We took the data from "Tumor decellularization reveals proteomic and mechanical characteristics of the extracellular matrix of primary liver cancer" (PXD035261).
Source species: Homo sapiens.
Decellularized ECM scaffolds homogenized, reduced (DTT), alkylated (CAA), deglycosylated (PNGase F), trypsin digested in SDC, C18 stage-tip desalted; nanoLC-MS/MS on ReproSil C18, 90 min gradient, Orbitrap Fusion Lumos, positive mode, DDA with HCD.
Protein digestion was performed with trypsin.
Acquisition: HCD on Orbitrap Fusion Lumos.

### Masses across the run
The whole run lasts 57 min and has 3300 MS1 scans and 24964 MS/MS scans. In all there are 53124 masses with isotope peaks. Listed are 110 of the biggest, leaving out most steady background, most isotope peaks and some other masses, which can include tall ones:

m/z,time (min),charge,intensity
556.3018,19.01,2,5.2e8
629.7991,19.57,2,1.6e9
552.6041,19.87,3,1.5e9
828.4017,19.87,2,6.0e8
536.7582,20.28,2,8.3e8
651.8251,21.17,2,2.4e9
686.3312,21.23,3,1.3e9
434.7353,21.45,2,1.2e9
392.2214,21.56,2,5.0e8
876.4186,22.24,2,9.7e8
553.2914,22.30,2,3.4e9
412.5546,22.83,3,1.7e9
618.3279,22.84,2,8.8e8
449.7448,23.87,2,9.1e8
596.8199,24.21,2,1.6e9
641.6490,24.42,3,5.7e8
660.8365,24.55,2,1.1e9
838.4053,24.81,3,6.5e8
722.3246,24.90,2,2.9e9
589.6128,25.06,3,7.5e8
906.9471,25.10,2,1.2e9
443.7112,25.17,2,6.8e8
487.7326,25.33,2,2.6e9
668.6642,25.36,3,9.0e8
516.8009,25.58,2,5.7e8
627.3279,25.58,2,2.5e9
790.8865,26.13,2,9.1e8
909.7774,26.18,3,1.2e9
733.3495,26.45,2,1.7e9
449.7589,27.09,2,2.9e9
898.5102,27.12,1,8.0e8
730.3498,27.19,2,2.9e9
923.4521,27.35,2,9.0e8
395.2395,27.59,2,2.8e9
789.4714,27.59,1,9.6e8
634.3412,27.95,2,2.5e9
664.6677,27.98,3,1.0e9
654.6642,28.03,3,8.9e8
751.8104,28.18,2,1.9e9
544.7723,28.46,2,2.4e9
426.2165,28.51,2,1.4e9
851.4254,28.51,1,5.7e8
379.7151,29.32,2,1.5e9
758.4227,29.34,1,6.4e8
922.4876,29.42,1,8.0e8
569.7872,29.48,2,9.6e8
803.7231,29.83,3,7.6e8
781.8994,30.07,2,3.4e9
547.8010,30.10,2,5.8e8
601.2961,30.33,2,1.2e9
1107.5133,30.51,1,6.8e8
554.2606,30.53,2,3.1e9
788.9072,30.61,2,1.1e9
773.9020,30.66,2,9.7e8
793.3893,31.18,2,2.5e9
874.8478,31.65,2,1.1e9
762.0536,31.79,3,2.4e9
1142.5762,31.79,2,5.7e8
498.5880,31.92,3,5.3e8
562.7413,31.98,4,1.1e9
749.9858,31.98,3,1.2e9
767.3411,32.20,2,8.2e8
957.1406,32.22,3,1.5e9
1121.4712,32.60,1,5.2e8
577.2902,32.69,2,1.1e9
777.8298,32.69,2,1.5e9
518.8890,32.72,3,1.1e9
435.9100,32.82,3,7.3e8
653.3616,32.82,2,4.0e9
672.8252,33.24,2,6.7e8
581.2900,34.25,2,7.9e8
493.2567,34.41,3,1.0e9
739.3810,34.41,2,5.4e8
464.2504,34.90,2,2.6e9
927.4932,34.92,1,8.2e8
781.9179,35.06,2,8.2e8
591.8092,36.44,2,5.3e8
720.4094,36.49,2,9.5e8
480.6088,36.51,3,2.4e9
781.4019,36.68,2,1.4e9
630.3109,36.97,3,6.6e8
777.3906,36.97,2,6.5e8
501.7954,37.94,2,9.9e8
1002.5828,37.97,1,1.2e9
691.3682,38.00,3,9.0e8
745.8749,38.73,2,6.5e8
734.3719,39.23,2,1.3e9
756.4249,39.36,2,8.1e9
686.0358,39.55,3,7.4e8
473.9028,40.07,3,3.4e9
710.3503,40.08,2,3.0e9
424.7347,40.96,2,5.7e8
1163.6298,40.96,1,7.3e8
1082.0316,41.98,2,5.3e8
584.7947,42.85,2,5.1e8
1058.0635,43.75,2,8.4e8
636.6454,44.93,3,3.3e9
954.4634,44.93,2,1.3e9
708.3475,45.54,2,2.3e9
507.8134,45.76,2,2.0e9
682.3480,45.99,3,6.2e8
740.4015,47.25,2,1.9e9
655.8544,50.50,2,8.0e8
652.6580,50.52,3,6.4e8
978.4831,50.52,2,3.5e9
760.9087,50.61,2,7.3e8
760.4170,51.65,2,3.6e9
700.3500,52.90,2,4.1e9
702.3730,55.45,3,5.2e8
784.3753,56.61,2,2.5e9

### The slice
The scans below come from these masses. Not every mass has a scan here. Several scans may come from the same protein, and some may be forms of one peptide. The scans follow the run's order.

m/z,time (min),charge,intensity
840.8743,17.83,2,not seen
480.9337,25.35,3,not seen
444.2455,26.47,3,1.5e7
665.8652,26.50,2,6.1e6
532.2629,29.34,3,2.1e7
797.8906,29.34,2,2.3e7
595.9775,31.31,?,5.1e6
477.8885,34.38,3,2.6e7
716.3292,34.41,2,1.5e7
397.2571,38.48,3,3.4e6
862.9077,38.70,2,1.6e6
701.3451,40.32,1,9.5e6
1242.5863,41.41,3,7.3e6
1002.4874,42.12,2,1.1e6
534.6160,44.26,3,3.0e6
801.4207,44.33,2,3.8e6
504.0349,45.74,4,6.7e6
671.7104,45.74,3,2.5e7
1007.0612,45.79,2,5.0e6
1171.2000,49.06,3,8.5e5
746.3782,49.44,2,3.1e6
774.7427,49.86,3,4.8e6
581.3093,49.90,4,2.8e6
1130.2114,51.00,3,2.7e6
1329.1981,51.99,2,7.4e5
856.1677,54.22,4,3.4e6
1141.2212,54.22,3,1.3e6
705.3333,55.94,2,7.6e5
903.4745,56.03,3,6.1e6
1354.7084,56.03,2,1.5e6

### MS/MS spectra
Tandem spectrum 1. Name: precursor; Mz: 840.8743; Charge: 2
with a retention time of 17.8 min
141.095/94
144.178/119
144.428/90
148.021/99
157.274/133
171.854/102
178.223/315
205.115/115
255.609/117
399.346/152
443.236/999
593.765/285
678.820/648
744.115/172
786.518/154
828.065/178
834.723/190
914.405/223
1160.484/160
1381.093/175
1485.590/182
Labelled peaks: none
Proposed sequence: none found

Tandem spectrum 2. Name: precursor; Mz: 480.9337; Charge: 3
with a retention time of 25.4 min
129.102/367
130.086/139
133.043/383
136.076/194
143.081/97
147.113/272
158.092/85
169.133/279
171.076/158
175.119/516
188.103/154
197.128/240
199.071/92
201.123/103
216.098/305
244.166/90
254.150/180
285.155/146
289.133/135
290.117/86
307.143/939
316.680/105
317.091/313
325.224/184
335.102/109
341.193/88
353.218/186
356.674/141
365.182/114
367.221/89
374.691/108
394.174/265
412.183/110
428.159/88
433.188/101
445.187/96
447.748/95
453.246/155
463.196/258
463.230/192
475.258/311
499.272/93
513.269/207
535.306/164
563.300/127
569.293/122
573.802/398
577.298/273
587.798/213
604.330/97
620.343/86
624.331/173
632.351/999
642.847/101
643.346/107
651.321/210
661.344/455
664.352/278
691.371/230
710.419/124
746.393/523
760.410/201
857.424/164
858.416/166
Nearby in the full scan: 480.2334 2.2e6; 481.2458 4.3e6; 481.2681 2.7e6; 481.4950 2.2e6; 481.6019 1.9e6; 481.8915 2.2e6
Labelled peaks: y1 +R (175.119); y6 (661.344); y7 +V (760.410); y12++ (642.847); b6++ (341.193); b9++ +VGG (447.748); b10++ +M (513.269); b11++ +Q (577.298); y1-NH3 (158.092); b3-NH3 (367.221); b5-NH3 (535.306); b6-NH3 (664.352); precursor-NH3+++ (475.258); y12++ M+1 (643.346)
Proposed sequence: RARPAEVGGMQLR
Confidence: very strong
Source protein: Deoxyuridine 5'-triphosphate nucleotidohydrolase, mitochondrial (DUT, P33316)

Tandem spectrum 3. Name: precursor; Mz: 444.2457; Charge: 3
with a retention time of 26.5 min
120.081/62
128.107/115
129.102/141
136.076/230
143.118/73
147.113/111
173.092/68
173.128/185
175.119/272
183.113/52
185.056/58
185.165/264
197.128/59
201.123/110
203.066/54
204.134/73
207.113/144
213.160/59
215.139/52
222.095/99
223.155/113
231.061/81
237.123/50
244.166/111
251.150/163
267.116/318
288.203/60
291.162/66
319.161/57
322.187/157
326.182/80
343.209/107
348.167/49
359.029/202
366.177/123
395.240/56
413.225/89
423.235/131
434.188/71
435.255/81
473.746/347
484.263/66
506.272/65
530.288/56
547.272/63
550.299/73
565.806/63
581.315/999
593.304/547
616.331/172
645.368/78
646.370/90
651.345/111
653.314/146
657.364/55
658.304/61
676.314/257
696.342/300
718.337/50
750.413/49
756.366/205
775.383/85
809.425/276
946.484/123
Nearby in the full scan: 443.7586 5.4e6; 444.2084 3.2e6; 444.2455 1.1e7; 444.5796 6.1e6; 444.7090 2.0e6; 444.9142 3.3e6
Labelled peaks: y1 +R (175.119); y3 +TH (413.225); y4 +A (484.263); y5 +P (581.315); y5++ (291.162); y6 +D (696.342); y7 +I (809.425); y8 +H (946.484); y8++ (473.746); y9++ +I (530.288); y10++ +A (565.806); y11++ +T (616.331); b2 +VT (201.123); b7 (750.413); b2-H2O (183.113); a2 (173.128); a3 (244.166); int. AIH (322.187); int. HID (366.177); int. TAIH (423.235)
Proposed sequence: VTAIHIDPATHR
Confidence: very strong
Source protein: Fatty acid synthase (FASN, P49327)

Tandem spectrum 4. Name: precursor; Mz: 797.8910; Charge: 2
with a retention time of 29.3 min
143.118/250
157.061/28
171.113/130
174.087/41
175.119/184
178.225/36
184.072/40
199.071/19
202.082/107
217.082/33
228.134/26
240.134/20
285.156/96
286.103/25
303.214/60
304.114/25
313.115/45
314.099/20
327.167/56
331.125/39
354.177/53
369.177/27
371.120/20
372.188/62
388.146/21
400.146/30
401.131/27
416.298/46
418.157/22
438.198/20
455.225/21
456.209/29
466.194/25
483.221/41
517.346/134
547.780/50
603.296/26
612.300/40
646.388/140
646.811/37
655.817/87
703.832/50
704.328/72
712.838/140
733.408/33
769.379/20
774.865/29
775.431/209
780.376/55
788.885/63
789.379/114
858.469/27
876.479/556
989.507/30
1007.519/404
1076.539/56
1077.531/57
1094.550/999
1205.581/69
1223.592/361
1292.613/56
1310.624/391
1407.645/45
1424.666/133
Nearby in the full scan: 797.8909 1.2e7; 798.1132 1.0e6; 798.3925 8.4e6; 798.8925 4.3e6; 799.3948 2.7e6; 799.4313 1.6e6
Labelled peaks: y1 +R (175.119); y2 +K (303.214); y3 +L (416.298); y4 +T (517.346); y5 +E (646.388); y6 +E (775.431); y7 +T (876.479); y8 +M (1007.519); y9 +S (1094.550); y9++ (547.780); y10 +E (1223.592); y10++ (612.300); y11 +S (1310.624); y11++ (655.817); y12 +N (1424.666); y12++ (712.838); y13++ +L (769.379); b2 +GL (171.113); b3 +N (285.156); b4 +S (372.188); y7-H2O (858.469); y8-H2O (989.507); y9-H2O (1076.539); y9-NH3 (1077.531); y10-H2O (1205.581); y10-H2O++ (603.296); y11-H2O (1292.613); y11-H2O++ (646.811); y12-NH3 (1407.645); y12-H2O++ (703.832); y12-NH3++ (704.328); b4-H2O (354.177); b5-H2O (483.221); a2 (143.118); precursor-H2O++ (788.885); precursor-NH3++ (789.379); int. NS-CO (174.087); int. NS-H2O (184.072); int. SE-H2O (199.071); int. NS (202.082); int. SE (217.082); int. LN (228.134); int. SES-H2O (286.103); int. SES (304.114); int. NSE-H2O (313.115); int. NSE (331.125); int. NSES (418.157)
Proposed sequence: GLNSESMTEETLKR
Confidence: very strong
Source protein: Carbamoyl-phosphate synthase [ammonia], mitochondrial (CPS1, P31327)

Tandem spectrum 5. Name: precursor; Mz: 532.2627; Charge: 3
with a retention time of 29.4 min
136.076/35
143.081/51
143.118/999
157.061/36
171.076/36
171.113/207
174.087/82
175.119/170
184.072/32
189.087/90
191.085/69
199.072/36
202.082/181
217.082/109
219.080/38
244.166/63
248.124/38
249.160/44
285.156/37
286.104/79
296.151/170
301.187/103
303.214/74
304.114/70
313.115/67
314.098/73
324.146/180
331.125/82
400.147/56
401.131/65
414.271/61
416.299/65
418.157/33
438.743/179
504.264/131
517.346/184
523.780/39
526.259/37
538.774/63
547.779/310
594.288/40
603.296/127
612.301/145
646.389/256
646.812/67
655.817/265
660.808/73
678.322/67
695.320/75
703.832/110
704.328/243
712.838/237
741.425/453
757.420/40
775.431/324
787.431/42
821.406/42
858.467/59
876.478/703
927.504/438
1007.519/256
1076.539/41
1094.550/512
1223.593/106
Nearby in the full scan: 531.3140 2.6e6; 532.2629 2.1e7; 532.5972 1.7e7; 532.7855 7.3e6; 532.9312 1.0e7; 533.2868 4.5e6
The same neutral mass as scan 4, in a different charge state and at about the same time. Shared peaks include scan 4's y7, y8, y9, y9++, y10, y10++, y11++ and y12++.
Labelled peaks: y1 +R (175.119); y2 +K (303.214); y3 +L (416.299); y4 +T (517.346); y5 +E (646.389); y6 +E (775.431); y7 +T (876.478); y7++ (438.743); y8 +M (1007.519); y8++ (504.264); y9 +S (1094.550); y9++ (547.779); y10 +E (1223.593); y10++ (612.301); y11++ +S (655.817); y12++ +N (712.838); b2 +GL (171.113); b3 +N (285.156); y6-H2O (757.420); y7-H2O (858.467); y9-H2O (1076.539); y9-H2O++ (538.774); y10-H2O++ (603.296); y11-H2O++ (646.812); y12-H2O++ (703.832); y12-NH3++ (704.328); a2 (143.118); precursor-H2O+++ (526.259); int. NS-CO (174.087); int. NS-H2O (184.072); int. SE-CO (189.087); int. SM-CO (191.085); int. SE-H2O (199.072); int. NS (202.082); int. SE (217.082); int. SM (219.080); int. SES-H2O (286.104); int. SES (304.114); int. NSE-H2O (313.115); int. NSE (331.125); int. NSES (418.157)
Proposed sequence: GLNSESMTEETLKR
Confidence: very strong
Source protein: Carbamoyl-phosphate synthase [ammonia], mitochondrial (CPS1, P31327)
Probable co-eluting peptide: HWGGNVLGPK, 2+, precursor 532.79. Ions: y2 (244.166); y3 (301.187); b2 (324.146); y4 (414.271); y8 (741.425); b8 (821.406); y9 (927.504)

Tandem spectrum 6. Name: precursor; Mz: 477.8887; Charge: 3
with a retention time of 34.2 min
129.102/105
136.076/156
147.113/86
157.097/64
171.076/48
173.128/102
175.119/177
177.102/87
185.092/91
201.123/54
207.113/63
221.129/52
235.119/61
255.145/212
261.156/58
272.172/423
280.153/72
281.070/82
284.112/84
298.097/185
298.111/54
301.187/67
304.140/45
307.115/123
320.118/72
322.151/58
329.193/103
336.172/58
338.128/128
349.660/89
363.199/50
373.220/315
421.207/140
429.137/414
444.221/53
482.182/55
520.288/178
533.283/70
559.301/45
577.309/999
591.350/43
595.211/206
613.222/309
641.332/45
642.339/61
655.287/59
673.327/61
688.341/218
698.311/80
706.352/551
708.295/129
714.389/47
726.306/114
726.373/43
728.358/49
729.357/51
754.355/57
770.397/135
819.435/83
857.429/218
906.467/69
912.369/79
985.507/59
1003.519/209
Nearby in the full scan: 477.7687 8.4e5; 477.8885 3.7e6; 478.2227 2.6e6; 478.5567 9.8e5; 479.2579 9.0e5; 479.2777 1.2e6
Labelled peaks: y1 +R (175.119); y2 +P (272.172); y3 +T (373.220); y4 +F (520.288); y5 +G (577.309); y6 +E (706.352); y7 +I (819.435); y8 +S (906.467); y9 +P (1003.519); b3 +MC[Carbamidomethyl]H (429.137); b5 +PS (613.222); b5++ (307.115); b6 +I (726.306); b8 +EG (912.369); y2-NH3 (255.145); y5-H2O (559.301); y5-H2O++ (280.153); y6-H2O (688.341); y9-H2O (985.507); b5-H2O (595.211); b5-H2O++ (298.111); b6-H2O (708.295); a6 (698.311); int. PS-CO (157.097); int. SI-CO (173.128); int. PS (185.092); int. SI (201.123); int. HP (235.119); int. C[Carbamidomethyl]H (298.097); int. HPS-H2O (304.140); int. HPS (322.151); int. C[Carbamidomethyl]HPS (482.182)
Proposed sequence: MC[Carbamidomethyl]HPSIEGFTPR
Confidence: very strong
Source protein: Carbamoyl-phosphate synthase [ammonia], mitochondrial (CPS1, P31327)

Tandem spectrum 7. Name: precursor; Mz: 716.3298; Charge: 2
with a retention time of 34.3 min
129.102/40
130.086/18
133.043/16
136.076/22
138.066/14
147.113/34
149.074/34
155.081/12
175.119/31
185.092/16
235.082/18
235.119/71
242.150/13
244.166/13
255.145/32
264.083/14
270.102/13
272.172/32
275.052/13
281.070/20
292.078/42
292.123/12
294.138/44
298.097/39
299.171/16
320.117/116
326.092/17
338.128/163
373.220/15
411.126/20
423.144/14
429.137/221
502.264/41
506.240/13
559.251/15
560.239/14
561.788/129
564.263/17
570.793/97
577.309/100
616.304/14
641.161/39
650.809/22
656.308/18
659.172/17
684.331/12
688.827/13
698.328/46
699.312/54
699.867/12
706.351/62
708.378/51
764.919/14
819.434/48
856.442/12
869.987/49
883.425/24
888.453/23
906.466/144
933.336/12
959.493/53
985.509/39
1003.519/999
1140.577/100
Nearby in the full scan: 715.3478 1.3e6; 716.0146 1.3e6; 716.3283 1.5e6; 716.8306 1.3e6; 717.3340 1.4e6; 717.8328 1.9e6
Same neutral mass as scan 6, in a different charge state and at about the same time. Recurring here: scan 6's y1, y2, y3, y5, y6, y7, y8 and y9.
Labelled peaks: y1 +R (175.119); y2 +P (272.172); y3 +T (373.220); y5 +GF (577.309); y6 +E (706.351); y7 +I (819.434); y8 +S (906.466); y9 +P (1003.519); y9++ (502.264); y10 +H (1140.577); y10++ (570.793); y11++ +C[Carbamidomethyl] (650.809); b2 +MC[Carbamidomethyl] (292.078); b3 +H (429.137); y2-NH3 (255.145); y8-H2O (888.453); y9-H2O (985.509); y10-H2O++ (561.788); b3-H2O (411.126); a2 (264.083); int. PS (185.092); int. HP (235.119); int. C[Carbamidomethyl]H-CO (270.102); int. C[Carbamidomethyl]H (298.097); immonium C(cam) (133.043)
Proposed sequence: MC[Carbamidomethyl]HPSIEGFTPR
Confidence: very strong
Source protein: Carbamoyl-phosphate synthase [ammonia], mitochondrial (CPS1, P31327)

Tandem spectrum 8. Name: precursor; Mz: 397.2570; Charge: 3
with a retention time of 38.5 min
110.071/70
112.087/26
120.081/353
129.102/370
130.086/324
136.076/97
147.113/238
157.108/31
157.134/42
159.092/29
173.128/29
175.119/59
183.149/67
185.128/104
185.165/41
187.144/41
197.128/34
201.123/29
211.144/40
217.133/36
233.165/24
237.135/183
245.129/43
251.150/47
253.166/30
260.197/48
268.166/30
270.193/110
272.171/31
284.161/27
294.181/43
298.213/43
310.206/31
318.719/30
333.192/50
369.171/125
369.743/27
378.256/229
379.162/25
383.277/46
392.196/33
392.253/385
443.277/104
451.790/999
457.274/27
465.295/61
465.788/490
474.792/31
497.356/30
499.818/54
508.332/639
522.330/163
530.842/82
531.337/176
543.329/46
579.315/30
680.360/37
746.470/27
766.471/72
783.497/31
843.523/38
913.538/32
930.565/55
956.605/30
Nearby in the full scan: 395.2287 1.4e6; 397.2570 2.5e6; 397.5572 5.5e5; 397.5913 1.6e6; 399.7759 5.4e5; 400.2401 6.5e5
Labelled peaks: y1 +K (147.113); y2 +L (260.197); b2 +RI (270.193); b3 +I (383.277); b5++ +RP (318.719); b6 +F (783.497); b6++ (392.253); b7 +F (930.565); b7++ (465.788); b8++ +L (522.330); y1-H2O (129.102); y1-NH3 (130.086); b2-NH3 (253.166); b5-NH3++ (310.206); b6-NH3 (766.471); b7-NH3 (913.538); b7-NH3++ (457.274); int. PFF (392.196); immonium R-NH3 (112.087); immonium F (120.081)
Proposed sequence: RIIRPFFLK
Confidence: very strong
Source protein: Receptor expression-enhancing protein 5 (REEP5, Q00765)

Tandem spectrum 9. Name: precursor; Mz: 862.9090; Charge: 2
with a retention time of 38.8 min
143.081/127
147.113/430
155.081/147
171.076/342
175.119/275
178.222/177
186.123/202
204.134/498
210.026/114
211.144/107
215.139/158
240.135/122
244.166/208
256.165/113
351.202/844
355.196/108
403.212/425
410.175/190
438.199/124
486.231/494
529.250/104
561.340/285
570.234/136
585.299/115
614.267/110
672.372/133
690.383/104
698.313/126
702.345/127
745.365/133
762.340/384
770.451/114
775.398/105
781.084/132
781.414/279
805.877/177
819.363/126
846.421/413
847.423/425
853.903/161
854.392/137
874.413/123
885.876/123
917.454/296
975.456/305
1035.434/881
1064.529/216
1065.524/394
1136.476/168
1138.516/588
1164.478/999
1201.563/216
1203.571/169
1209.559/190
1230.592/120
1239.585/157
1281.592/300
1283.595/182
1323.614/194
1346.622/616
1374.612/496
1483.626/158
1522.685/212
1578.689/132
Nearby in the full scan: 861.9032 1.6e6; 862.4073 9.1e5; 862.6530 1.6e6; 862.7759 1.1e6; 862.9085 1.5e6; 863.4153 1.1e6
Labelled peaks: y1 +K (147.113); y2 +G (204.134); y3 +F (351.202); y5 +PI (561.340); y6 +E (690.383); y7++ +D (403.212); y11 (1239.585); b4 (486.231); b6 +FE (762.340); b7 +G (819.363); b9 +TD (1035.434); b10 +E (1164.478); b12 +PI (1374.612); b14 +FG (1578.689); y2-H2O (186.123); y6-H2O (672.372); a10 (1136.476); a12 (1346.622); precursor-H2O++ (853.903); precursor-NH3++ (854.392); int. PI (211.144)
Proposed sequence: RDVDFEGTDEPIFGK
Confidence: very strong
Source protein: Exosome RNA helicase MTR4 (MTREX, P42285)

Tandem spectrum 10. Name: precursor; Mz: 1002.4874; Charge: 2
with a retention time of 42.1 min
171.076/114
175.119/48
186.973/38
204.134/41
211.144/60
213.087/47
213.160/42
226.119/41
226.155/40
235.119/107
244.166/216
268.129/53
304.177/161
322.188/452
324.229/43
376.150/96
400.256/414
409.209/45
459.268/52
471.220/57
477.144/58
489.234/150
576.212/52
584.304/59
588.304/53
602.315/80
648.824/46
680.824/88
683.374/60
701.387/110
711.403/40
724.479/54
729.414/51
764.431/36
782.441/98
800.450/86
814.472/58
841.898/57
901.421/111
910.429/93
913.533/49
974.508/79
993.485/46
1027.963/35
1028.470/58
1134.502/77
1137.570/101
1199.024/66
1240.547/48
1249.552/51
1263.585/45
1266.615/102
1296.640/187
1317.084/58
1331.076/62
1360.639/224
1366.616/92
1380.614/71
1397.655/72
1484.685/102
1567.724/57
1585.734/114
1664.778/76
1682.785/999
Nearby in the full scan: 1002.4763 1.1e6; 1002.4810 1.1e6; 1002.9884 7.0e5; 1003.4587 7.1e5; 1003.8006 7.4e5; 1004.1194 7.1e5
Labelled peaks: y1 +R (175.119); y4 +VNA (459.268); y5 +E (588.304); y6 +I (701.387); y7 +I (814.472); y8 +C[Carbamidomethyl] (974.508); y9 +Y (1137.570); y10 +E (1266.615); y11 +M (1397.655); y12 +S (1484.685); y13 +T (1585.734); y14 +P (1682.785); y14++ (841.898); y15++ +H (910.429); b3 +ALH (322.188); y13-H2O (1567.724); y14-H2O (1664.778); y15-H2O++ (901.421); b3-H2O (304.177); precursor-H2O++ (993.485); int. HP (235.119)
Proposed sequence: ALHPTSMEYC[Carbamidomethyl]IIEVNAR
Confidence: very strong
Source protein: Carbamoyl-phosphate synthase [ammonia], mitochondrial (CPS1, P31327)

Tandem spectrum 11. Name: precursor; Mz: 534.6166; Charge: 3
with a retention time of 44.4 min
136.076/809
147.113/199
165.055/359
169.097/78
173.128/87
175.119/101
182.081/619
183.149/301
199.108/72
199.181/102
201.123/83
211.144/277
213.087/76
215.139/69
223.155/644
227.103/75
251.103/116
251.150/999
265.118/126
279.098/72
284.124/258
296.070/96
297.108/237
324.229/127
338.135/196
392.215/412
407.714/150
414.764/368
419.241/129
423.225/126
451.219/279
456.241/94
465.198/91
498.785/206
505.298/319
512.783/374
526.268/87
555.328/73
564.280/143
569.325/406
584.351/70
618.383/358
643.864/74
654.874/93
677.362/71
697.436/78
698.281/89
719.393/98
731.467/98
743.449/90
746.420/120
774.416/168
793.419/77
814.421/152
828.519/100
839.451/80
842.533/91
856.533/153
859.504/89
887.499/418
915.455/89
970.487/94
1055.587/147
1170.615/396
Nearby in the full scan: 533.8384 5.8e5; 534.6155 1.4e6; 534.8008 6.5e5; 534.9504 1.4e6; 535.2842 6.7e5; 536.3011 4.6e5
Labelled peaks: y1 +Y (182.081); y2 +D (297.108); y4 +PA (465.198); b2 +HL (251.150); b6 (677.362); b7 +H (814.421); b7++ (407.714); b8++ +P (456.241); b9++ +I (512.783); b10++ +I (569.325); y2-H2O (279.098); a2 (223.155); int. PAD (284.124); int. PII (324.229); int. PTLDH (564.280); immonium Y (136.076)
Proposed sequence: HLPTLDHPIIPADY
Confidence: very strong
Source protein: Carbamoyl-phosphate synthase [ammonia], mitochondrial (CPS1, P31327)

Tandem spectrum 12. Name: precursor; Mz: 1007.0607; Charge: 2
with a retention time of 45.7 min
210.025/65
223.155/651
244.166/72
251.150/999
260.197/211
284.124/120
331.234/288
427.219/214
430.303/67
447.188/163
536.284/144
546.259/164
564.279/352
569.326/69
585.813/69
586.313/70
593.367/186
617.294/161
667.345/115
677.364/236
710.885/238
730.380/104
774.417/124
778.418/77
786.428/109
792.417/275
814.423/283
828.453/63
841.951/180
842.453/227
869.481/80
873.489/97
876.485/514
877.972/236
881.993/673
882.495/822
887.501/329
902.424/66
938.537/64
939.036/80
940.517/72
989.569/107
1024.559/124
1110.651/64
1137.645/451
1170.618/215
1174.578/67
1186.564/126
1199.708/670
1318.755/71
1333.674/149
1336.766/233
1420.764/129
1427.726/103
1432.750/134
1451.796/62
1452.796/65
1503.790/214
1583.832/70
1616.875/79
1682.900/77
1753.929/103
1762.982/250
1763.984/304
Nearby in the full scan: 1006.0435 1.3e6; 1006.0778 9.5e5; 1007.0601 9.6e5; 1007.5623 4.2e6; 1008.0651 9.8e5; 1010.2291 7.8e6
Against scan 11, this peptide measures about 411.28 Da heavier. Shared peaks include that scan's b2, b6, b7 and b10++. Shifted by that mass: that scan's y1 to 593.367 (y5 here), y4 to 876.485 (y8 here).
Labelled peaks: y2 +IK (260.197); y3 +A (331.234); y4 +V (430.303); y5 +Y (593.367); y8 +PAD (876.485); y9 +I (989.569); y11 +PI (1199.708); y12 +H (1336.766); y13 +D (1451.796); y16 +PTL (1762.982); y16++ (881.993); y17++ +L (938.537); b2 +HL (251.150); b6 (677.364); b7 +H (814.423); b9 +PI (1024.559); b10 +I (1137.645); b10++ (569.326); b13 +PAD (1420.764); b13++ (710.885); b14 +Y (1583.832); b14++ (792.417); b15 +V (1682.900); b15++ (841.951); b16 +A (1753.929); y12-H2O (1318.755); a2 (223.155); a7 (786.428); int. PAD (284.124); int. PTLD (427.219); int. PADY (447.188); int. PADYV (546.259); int. PTLDH (564.279); int. PADYVA (617.294); b15++ M+1 (842.453); y16++ M+1 (882.495); y17++ M+1 (939.036); y13 M+1 (1452.796); y16 M+1 (1763.984)
Proposed sequence: HLPTLDHPIIPADYVAIK
Confidence: very strong
Source protein: Carbamoyl-phosphate synthase [ammonia], mitochondrial (CPS1, P31327)

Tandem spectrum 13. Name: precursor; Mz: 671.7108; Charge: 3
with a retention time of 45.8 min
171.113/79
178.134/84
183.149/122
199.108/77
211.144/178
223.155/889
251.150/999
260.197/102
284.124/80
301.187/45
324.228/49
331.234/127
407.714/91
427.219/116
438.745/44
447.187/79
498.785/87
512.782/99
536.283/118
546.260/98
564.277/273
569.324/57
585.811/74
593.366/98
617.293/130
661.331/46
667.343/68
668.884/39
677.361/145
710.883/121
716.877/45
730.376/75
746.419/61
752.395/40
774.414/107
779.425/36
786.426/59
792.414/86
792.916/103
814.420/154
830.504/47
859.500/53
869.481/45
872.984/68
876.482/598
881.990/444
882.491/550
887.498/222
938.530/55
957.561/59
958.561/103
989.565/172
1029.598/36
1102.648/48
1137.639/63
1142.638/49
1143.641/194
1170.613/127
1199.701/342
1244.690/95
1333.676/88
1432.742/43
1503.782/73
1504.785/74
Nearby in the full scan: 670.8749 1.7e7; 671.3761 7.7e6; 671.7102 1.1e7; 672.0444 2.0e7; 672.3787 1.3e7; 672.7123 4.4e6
Same neutral mass as scan 12, in a different charge state and at about the same time. Shared peaks include that scan's y2, y3, y5, y8, y9, y11, y16++ and y17++.
Labelled peaks: y2 +IK (260.197); y3 +A (331.234); y5 +YV (593.366); y7 +AD (779.425); y8 +P (876.482); y8++ (438.745); y9 +I (989.565); y10 +I (1102.648); y11 +P (1199.701); y12++ +H (668.884); y16++ (881.990); y17++ +L (938.530); b2 +HL (251.150); b6 (677.361); b7 +H (814.420); b7++ (407.714); b9++ +PI (512.782); b10 +I (1137.639); b10++ (569.324); b13++ +PAD (710.883); b14++ +Y (792.414); y16-H2O++ (872.984); a2 (223.155); a7 (786.426); int. VA (171.113); int. LP-CO (183.149); int. PT (199.108); int. LP (211.144); int. PAD (284.124); int. PII (324.228); int. PTLD (427.219); int. PADY (447.187); int. PTLDH (564.277); int. PADYVA (617.293); int. PTLDHP (661.331); b14++ M+1 (792.916); y16++ M+1 (882.491)
Proposed sequence: HLPTLDHPIIPADYVAIK
Confidence: strong
Source protein: Carbamoyl-phosphate synthase [ammonia], mitochondrial (CPS1, P31327)

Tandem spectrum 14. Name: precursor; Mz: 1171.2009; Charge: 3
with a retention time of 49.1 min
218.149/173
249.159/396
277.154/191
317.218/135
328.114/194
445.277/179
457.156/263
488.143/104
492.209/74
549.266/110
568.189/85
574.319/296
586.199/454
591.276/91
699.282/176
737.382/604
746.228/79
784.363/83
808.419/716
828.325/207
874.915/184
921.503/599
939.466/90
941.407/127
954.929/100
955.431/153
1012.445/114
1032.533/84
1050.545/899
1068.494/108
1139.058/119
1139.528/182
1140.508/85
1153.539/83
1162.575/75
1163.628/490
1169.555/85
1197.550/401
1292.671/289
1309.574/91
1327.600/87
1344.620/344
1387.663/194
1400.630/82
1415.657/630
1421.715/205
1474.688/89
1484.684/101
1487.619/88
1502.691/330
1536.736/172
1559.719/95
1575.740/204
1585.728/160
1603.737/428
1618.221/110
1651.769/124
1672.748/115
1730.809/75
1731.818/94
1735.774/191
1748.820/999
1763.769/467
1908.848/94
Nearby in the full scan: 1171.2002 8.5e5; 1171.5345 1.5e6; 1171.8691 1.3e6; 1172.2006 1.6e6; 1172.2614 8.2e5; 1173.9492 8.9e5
Labelled peaks: y2 +AK (218.149); y3 +V (317.218); y4 +Q (445.277); y5 +E (574.319); y6 +Y (737.382); y7 +A (808.419); y8 +L (921.503); y9 +E (1050.545); y10 +I (1163.628); y11 +E (1292.671); y12 +E (1421.715); y13 +D (1536.736); y14 +D (1651.769); y15 +P (1748.820); y15++ (874.915); y16 +C[Carbamidomethyl] (1908.848); y16++ (954.929); y24++ (1400.630); y28++ (1618.221); b2 +YL (277.154); b5 +SNA (549.266); b8 +YAR (939.466); b10 +EE (1197.550); b11 +F (1344.620); b12 +A (1415.657); b13 +S (1502.691); b14 +T (1603.737); b15 +C[Carbamidomethyl] (1763.769); y9-H2O (1032.533); y15-H2O (1730.809); b11-NH3 (1327.600); b13-H2O (1484.684); b14-H2O (1585.728); a2 (249.159); a10 (1169.555); a12 (1387.663); a13 (1474.688); a14 (1575.740); a15 (1735.774); int. PDD (328.114); int. PDDE (457.156); int. C[Carbamidomethyl]PDD (488.143); int. AYEQ (492.209); int. PDDEE (586.199); int. PDDEEI (699.282); y16++ M+1 (955.431); y15-H2O M+1 (1731.818)
Proposed sequence: YLSNAYAREEFASTC[Carbamidomethyl]PDDEEIELAYEQVAK
Confidence: very strong
Source protein: Chloride intracellular channel protein 1 (CLIC1, O00299)

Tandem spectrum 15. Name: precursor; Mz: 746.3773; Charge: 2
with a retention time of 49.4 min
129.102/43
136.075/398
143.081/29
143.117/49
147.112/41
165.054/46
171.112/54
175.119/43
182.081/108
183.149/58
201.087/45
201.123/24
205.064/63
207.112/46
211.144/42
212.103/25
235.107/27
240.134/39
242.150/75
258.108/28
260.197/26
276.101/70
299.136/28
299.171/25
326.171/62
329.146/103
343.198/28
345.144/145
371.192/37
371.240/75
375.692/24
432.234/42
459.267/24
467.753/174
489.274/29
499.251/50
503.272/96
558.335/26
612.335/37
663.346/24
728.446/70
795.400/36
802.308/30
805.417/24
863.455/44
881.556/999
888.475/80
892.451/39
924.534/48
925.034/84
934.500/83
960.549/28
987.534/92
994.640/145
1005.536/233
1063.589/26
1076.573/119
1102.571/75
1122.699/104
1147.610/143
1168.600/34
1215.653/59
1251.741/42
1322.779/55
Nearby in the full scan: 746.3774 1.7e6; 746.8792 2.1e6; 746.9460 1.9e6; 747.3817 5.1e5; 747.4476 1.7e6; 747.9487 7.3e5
Labelled peaks: y1 +Y (182.081); y2 +Y (345.144); b2 +AA (143.081); b3 +P (240.134); b8 (805.417); b9 +S (892.451); b10 +L (1005.536); b10++ (503.272); b11 +A (1076.573); b12 +A (1147.610); b10-H2O (987.534); int. PLD (326.171); int. SLAA (343.198); int. PLDSIH (663.346); immonium Y (136.075)
Proposed sequence: AAPLDSIHSLAAYY
Confidence: very strong
Source protein: Fatty acid synthase (FASN, P49327)

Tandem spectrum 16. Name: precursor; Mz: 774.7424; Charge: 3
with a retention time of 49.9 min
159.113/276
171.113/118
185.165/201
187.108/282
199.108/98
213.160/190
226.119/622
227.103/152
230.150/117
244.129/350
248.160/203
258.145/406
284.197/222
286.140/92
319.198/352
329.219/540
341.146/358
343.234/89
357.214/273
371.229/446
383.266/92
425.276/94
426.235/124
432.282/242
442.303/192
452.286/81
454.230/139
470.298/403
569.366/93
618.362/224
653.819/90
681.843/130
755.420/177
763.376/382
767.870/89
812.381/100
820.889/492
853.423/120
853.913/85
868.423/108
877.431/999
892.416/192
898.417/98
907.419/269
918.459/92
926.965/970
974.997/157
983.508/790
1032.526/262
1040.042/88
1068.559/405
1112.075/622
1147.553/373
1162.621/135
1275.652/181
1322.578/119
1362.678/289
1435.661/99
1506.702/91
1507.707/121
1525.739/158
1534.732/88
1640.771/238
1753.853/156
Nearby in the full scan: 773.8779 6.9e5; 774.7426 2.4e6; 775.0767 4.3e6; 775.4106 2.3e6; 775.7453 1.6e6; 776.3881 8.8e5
Labelled peaks: y2 +TK (248.160); y3 +A (319.198); y4 +L (432.282); y5 +W (618.362); y6 +H (755.420); y8 +YN (1032.526); y9 +D (1147.553); y10 +K (1275.652); y11 +S (1362.678); y11++ (681.843); y12 +Y (1525.739); y12++ (763.376); y13 +D (1640.771); y13++ (820.889); y14 +L (1753.853); y14++ (877.431); y15++ +V (926.965); y16++ +L (983.508); y17++ +L (1040.042); y18++ +G (1068.559); y19++ +S (1112.075); b2 +VS (187.108); b3 +G (244.129); b4 +L (357.214); b5 +L (470.298); b6 +V (569.366); y2-H2O (230.150); y13-NH3++ (812.381); y14-H2O++ (868.423); y15-NH3++ (918.459); y16-NH3++ (974.997); b3-H2O (226.119); b5-H2O (452.286); a2 (159.113); a4 (329.219); a5 (442.303); int. GL (171.113); int. LV-CO (185.165); int. LV (213.160); int. SGL (258.145); int. GLL (284.197); int. SGLL (371.229); int. GLLV (383.266)
Proposed sequence: VSGLLVLDYSKDYNHWLATK
Confidence: very strong
Source protein: Carbamoyl-phosphate synthase [ammonia], mitochondrial (CPS1, P31327)

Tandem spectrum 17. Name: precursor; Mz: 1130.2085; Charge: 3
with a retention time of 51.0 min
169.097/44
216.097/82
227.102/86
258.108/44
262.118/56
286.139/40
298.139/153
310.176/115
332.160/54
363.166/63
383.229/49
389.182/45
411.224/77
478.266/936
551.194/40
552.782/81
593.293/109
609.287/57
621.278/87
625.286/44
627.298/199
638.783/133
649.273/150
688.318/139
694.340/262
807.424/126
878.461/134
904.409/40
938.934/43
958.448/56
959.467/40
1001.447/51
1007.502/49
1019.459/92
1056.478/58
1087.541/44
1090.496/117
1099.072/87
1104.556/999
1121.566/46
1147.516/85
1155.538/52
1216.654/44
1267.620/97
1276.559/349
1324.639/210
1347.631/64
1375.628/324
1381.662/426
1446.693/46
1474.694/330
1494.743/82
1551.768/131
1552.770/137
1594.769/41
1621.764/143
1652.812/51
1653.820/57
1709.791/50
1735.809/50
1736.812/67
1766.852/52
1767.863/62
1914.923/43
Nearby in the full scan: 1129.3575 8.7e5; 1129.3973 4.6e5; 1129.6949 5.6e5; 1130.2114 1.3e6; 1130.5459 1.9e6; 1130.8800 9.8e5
Labelled peaks: y2 +YK (310.176); y4 +PA (478.266); y5 +D (593.293); y6 +T (694.340); y7 +I (807.424); y8 +A (878.461); y9 +E (1007.502); y10 +P (1104.556); y10++ (552.782); y11 +Y (1267.620); y12 +G (1324.639); y13 +G (1381.662); y14 +L (1494.743); y15 +G (1551.768); y16 +T (1652.812); y17 +N (1766.852); b6 (649.273); b10 (1019.459); b11 +A (1090.496); b12 +G (1147.516); b13 +E (1276.559); b13++ (638.783); b14 +V (1375.628); b14++ (688.318); b15 +V (1474.694); b16 +F (1621.764); b17 +N (1735.809); b10-H2O (1001.447); b19-NH3++ (938.934); a6 (621.278); a14 (1347.631); a15 (1446.693); int. PA (169.097); int. NT (216.097); int. PE (227.102); int. AGE (258.108); int. FN (262.118); int. GEV (286.139); int. PEA (298.139); int. PAY (332.160); int. FNT (363.166); int. PEAI (411.224); int. PEAITD (627.298); y15 M+1 (1552.770); y16 M+1 (1653.820); b17 M+1 (1736.812); y17 M+1 (1767.863)
Proposed sequence: GYSFGHPSSVAGEVVFNTGLGGYPEAITDPAYK selected as M+1
Confidence: strong
Source protein: Carbamoyl-phosphate synthase [ammonia], mitochondrial (CPS1, P31327)

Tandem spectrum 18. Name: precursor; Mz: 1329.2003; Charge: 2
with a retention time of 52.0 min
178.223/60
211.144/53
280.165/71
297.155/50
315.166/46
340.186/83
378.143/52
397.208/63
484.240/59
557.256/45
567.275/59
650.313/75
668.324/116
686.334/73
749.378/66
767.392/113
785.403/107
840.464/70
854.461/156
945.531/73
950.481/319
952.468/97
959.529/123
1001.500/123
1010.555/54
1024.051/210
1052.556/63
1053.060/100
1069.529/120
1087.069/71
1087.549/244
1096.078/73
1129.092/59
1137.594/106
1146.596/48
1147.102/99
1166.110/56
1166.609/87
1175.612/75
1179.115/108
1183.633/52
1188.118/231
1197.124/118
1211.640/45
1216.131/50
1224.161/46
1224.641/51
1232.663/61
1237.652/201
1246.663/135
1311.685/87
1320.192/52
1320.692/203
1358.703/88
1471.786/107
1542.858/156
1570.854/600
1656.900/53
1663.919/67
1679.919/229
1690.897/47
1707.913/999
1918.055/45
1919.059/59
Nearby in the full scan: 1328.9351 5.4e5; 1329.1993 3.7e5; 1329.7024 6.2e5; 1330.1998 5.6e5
Labelled peaks: y9 (950.481); y10 +H (1087.549); y15 (1656.900); b3 +LNS (315.166); b9 (1001.500); b11 +PL (1211.640); b12 +F (1358.703); b13 +L (1471.786); b14 +V (1570.854); b15 +H (1707.913); b15++ (854.461); b17 +PI (1918.055); b17++ (959.529); b18++ +E (1024.051); b19++ +G (1052.556); b20++ +S (1096.078); b21++ +T (1146.596); b22++ +T (1197.124); b23++ +V (1246.663); y10-H2O (1069.529); b3-H2O (297.155); b4-NH3 (397.208); b15-NH3 (1690.897); b20-H2O++ (1087.069); b21-H2O++ (1137.594); b22-H2O++ (1188.118); b23-H2O++ (1237.652); a11 (1183.633); a14 (1542.858); a15 (1679.919); precursor-H2O++ (1320.192); precursor-NH3++ (1320.692); int. PL (211.144); int. PIE (340.186); int. PIEGS (484.240); b19++ M+1 (1053.060); b21++ M+1 (1147.102); b17 M+1 (1919.059)
Proposed sequence: LNSVQSSERPLFLVHPIEGSTTVF
Confidence: very strong
Source protein: Fatty acid synthase (FASN, P49327)

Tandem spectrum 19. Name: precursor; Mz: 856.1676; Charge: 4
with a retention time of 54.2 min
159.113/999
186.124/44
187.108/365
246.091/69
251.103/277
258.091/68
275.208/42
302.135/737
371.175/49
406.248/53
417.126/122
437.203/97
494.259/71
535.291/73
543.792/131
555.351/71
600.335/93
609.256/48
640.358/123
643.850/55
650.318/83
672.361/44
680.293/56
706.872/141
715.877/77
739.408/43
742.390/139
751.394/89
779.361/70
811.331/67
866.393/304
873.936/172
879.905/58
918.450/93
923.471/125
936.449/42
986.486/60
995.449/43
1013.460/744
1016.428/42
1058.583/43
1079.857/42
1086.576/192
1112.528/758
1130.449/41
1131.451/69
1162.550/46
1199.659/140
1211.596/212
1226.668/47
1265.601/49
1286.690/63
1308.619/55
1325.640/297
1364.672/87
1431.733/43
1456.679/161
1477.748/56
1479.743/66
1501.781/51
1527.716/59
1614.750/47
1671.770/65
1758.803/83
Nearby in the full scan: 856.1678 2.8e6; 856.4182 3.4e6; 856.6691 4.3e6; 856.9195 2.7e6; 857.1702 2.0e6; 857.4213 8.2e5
Labelled peaks: y2 +KK (275.208); y3 +M (406.248); y4 +E (535.291); y5 +D (650.318); y6 +E (779.361); y7 +S (866.393); y8 +F (1013.460); y9 +V (1112.528); y10 +V (1211.596); y11 +N (1325.640); y12 +M (1456.679); y13 +A (1527.716); y14 +S (1614.750); y15 +G (1671.770); y16 +S (1758.803); y16++ (879.905); y17++ +L (936.449); y26+++ (986.486); b2 +SV (187.108); b3 +D (302.135); y8-H2O (995.449); y11-NH3 (1308.619); a2 (159.113); int. MN (246.091); int. SY (251.103); int. PC[Carbamidomethyl] (258.091); int. PC[Carbamidomethyl]L (371.175); int. PC[Carbamidomethyl]LLR (640.358)
Proposed sequence: SVDYPC[Carbamidomethyl]LLRPSYVLSGSAMNVVFSEDEMKK
Confidence: very strong
Source protein: Carbamoyl-phosphate synthase [ammonia], mitochondrial (CPS1, P31327)

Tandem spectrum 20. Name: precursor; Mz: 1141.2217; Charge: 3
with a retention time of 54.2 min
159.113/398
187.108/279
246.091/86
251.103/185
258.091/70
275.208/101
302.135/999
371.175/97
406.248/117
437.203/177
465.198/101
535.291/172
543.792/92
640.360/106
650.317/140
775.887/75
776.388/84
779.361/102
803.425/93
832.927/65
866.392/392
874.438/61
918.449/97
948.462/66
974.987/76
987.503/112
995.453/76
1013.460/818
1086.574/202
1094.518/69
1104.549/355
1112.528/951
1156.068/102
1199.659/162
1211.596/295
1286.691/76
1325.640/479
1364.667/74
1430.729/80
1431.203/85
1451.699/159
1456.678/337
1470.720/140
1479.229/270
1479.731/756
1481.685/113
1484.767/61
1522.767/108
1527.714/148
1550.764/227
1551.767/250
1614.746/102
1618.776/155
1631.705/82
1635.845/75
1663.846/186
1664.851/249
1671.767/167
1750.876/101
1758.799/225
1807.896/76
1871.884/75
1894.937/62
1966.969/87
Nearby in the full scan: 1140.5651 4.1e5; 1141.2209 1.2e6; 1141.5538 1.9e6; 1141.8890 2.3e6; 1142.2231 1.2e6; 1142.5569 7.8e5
Same neutral mass as scan 19, in a different charge state and at about the same time. Recurring here: scan 19's y9, y10, y11, y12, y13, y14, y15 and y16.
Labelled peaks: y2 +KK (275.208); y3 +M (406.248); y4 +E (535.291); y5 +D (650.317); y6 +E (779.361); y7 +S (866.392); y8 +F (1013.460); y9 +V (1112.528); y10 +V (1211.596); y11 +N (1325.640); y12 +M (1456.678); y13 +A (1527.714); y14 +S (1614.746); y15 +G (1671.767); y16 +S (1758.799); y17 +L (1871.884); y26++ (1479.229); b2 +SV (187.108); b3 +D (302.135); b4 +Y (465.198); b9 (1104.549); b12 +PSY (1451.699); b13 +V (1550.764); b13++ (775.887); b14 +L (1663.846); b15 +S (1750.876); b16 +G (1807.896); b17 +S (1894.937); y8-H2O (995.453); y9-H2O (1094.518); y26-NH3++ (1470.720); y27-H2O++ (1551.767); a2 (159.113); a4 (437.203); a13 (1522.767); a14 (1635.845); int. MN (246.091); int. SY (251.103); int. PC[Carbamidomethyl] (258.091); int. PC[Carbamidomethyl]L (371.175); int. PC[Carbamidomethyl]LLR (640.360); b13++ M+1 (776.388); y26++ M+1 (1479.731); b14 M+1 (1664.851)
Proposed sequence: SVDYPC[Carbamidomethyl]LLRPSYVLSGSAMNVVFSEDEMKK
Confidence: very strong
Source protein: Carbamoyl-phosphate synthase [ammonia], mitochondrial (CPS1, P31327)

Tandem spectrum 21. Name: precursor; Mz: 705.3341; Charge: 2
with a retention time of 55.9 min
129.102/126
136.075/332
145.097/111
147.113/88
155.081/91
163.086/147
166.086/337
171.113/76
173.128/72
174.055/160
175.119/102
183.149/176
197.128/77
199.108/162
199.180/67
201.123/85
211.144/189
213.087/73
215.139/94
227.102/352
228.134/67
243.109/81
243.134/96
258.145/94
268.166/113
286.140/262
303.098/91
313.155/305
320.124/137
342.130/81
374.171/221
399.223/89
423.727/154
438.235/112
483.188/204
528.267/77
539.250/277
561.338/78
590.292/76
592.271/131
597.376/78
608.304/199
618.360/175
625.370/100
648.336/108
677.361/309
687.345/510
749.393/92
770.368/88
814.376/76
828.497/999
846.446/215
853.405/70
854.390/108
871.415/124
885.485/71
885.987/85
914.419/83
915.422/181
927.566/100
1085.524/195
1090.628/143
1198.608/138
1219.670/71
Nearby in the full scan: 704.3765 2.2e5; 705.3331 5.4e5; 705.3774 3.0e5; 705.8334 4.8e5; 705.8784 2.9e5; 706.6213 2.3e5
Labelled peaks: y1 +F (166.086); y2 +F (313.155); y4 +PE (539.250); b3 +DGL (286.140); b4 +L (399.223); b5 +E (528.267); b7 +NQ (770.368); b8 +T (871.415); b8-H2O (853.405); b8-NH3 (854.390); a3 (258.145)
Proposed sequence: DGLLENQTPEFF
Confidence: very strong
Source protein: Fatty acid synthase (FASN, P49327)

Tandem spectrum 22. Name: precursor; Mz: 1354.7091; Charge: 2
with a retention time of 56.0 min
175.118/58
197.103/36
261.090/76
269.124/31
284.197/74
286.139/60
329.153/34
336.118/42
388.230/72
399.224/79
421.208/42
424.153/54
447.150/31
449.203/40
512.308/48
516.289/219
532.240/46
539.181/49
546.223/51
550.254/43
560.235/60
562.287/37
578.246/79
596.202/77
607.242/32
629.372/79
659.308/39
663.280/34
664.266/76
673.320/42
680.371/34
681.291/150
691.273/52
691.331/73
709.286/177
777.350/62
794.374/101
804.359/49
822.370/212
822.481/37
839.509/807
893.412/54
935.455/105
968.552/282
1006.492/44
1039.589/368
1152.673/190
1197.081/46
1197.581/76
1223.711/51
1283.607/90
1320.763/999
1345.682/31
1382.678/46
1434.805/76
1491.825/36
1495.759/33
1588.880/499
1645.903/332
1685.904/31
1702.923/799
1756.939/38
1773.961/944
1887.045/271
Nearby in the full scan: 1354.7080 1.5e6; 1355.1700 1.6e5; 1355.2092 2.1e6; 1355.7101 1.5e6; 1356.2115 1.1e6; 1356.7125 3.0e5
Labelled peaks: y1 +R (175.118); y3 +NV (388.230); y4 +Q (516.289); y5 +I (629.372); y7 +PL (839.509); y8 +E (968.552); y9 +A (1039.589); y10 +L (1152.673); y11 +A (1223.711); y12 +P (1320.763); y13 +N (1434.805); y14 +G (1491.825); y15 +P (1588.880); y16 +G (1645.903); y17 +G (1702.923); y18 +A (1773.961); y19 +I (1887.045); b2 +ME (261.090); b3 +Y (424.153); b4 +D (539.181); b5 +G (596.202); b6 +I (709.286); b7 +L (822.370); b8 +I (935.455); b9 +A (1006.492); y7-NH3 (822.481); y17-NH3 (1685.904); y18-NH3 (1756.939); b6-H2O (691.273); b7-H2O (804.359); a6 (681.291); a7 (794.374); int. PGN (269.124); int. GIL (284.197); int. DGI (286.139); int. YDG (336.118); int. DGIL (399.224); int. YDGI (449.203)
Proposed sequence: MEYDGILIAGGPGNPALAEPLIQNVR
Confidence: very strong
Source protein: Carbamoyl-phosphate synthase [ammonia], mitochondrial (CPS1, P31327)

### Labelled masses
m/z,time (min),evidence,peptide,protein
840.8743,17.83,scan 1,unknown,-
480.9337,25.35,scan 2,RARPAEVGGMQLR,DUT
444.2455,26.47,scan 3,VTAIHIDPATHR,FASN
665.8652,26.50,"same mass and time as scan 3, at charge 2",VTAIHIDPATHR,FASN
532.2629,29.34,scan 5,GLNSESMTEETLKR,CPS1
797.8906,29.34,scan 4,GLNSESMTEETLKR,CPS1
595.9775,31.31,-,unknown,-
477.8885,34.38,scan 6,MC[Carbamidomethyl]HPSIEGFTPR,CPS1
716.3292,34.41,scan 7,MC[Carbamidomethyl]HPSIEGFTPR,CPS1
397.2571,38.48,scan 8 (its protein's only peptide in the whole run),RIIRPFFLK,REEP5 (rests on one peptide)
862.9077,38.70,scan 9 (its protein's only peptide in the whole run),RDVDFEGTDEPIFGK,MTREX (rests on one peptide)
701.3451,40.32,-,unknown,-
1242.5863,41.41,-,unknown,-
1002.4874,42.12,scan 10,ALHPTSMEYC[Carbamidomethyl]IIEVNAR,CPS1
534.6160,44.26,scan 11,HLPTLDHPIIPADY,CPS1
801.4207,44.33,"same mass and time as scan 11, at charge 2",HLPTLDHPIIPADY,CPS1
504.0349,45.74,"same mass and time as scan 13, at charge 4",HLPTLDHPIIPADYVAIK,CPS1
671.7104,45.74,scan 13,HLPTLDHPIIPADYVAIK,CPS1
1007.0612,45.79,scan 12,HLPTLDHPIIPADYVAIK,CPS1
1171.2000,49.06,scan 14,YLSNAYAREEFASTC[Carbamidomethyl]PDDEEIELAYEQVAK,CLIC1
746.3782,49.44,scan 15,AAPLDSIHSLAAYY,FASN
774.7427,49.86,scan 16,VSGLLVLDYSKDYNHWLATK,CPS1
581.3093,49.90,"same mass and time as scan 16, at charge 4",VSGLLVLDYSKDYNHWLATK,CPS1
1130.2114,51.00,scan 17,GYSFGHPSSVAGEVVFNTGLGGYPEAITDPAYK selected as M+1,CPS1
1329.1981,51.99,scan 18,LNSVQSSERPLFLVHPIEGSTTVF,FASN
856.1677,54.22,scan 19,SVDYPC[Carbamidomethyl]LLRPSYVLSGSAMNVVFSEDEMKK,CPS1
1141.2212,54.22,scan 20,SVDYPC[Carbamidomethyl]LLRPSYVLSGSAMNVVFSEDEMKK,CPS1
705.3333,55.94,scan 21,DGLLENQTPEFF,FASN
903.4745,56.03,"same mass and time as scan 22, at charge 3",MEYDGILIAGGPGNPALAEPLIQNVR,CPS1
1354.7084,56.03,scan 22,MEYDGILIAGGPGNPALAEPLIQNVR,CPS1

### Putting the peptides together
- Scans 3, 15, 18 and 21: 4 peptides of Fatty acid synthase (FASN, P49327). These scans cover residues 1052-1063, 1977-1988, 2234-2257 and 2276-2289 of its 2511 residues.
- Scans 4, 5, 6, 7, 10, 11, 12, 13, 16, 17, 19, 20 and 22: 9 peptides of Carbamoyl-phosphate synthase [ammonia], mitochondrial (CPS1, P31327). These scans cover residues 58-90, 128-147, 254-279, 702-718, 815-826, 893-906, 1121-1150 and 1292-1309 of its 1500 residues.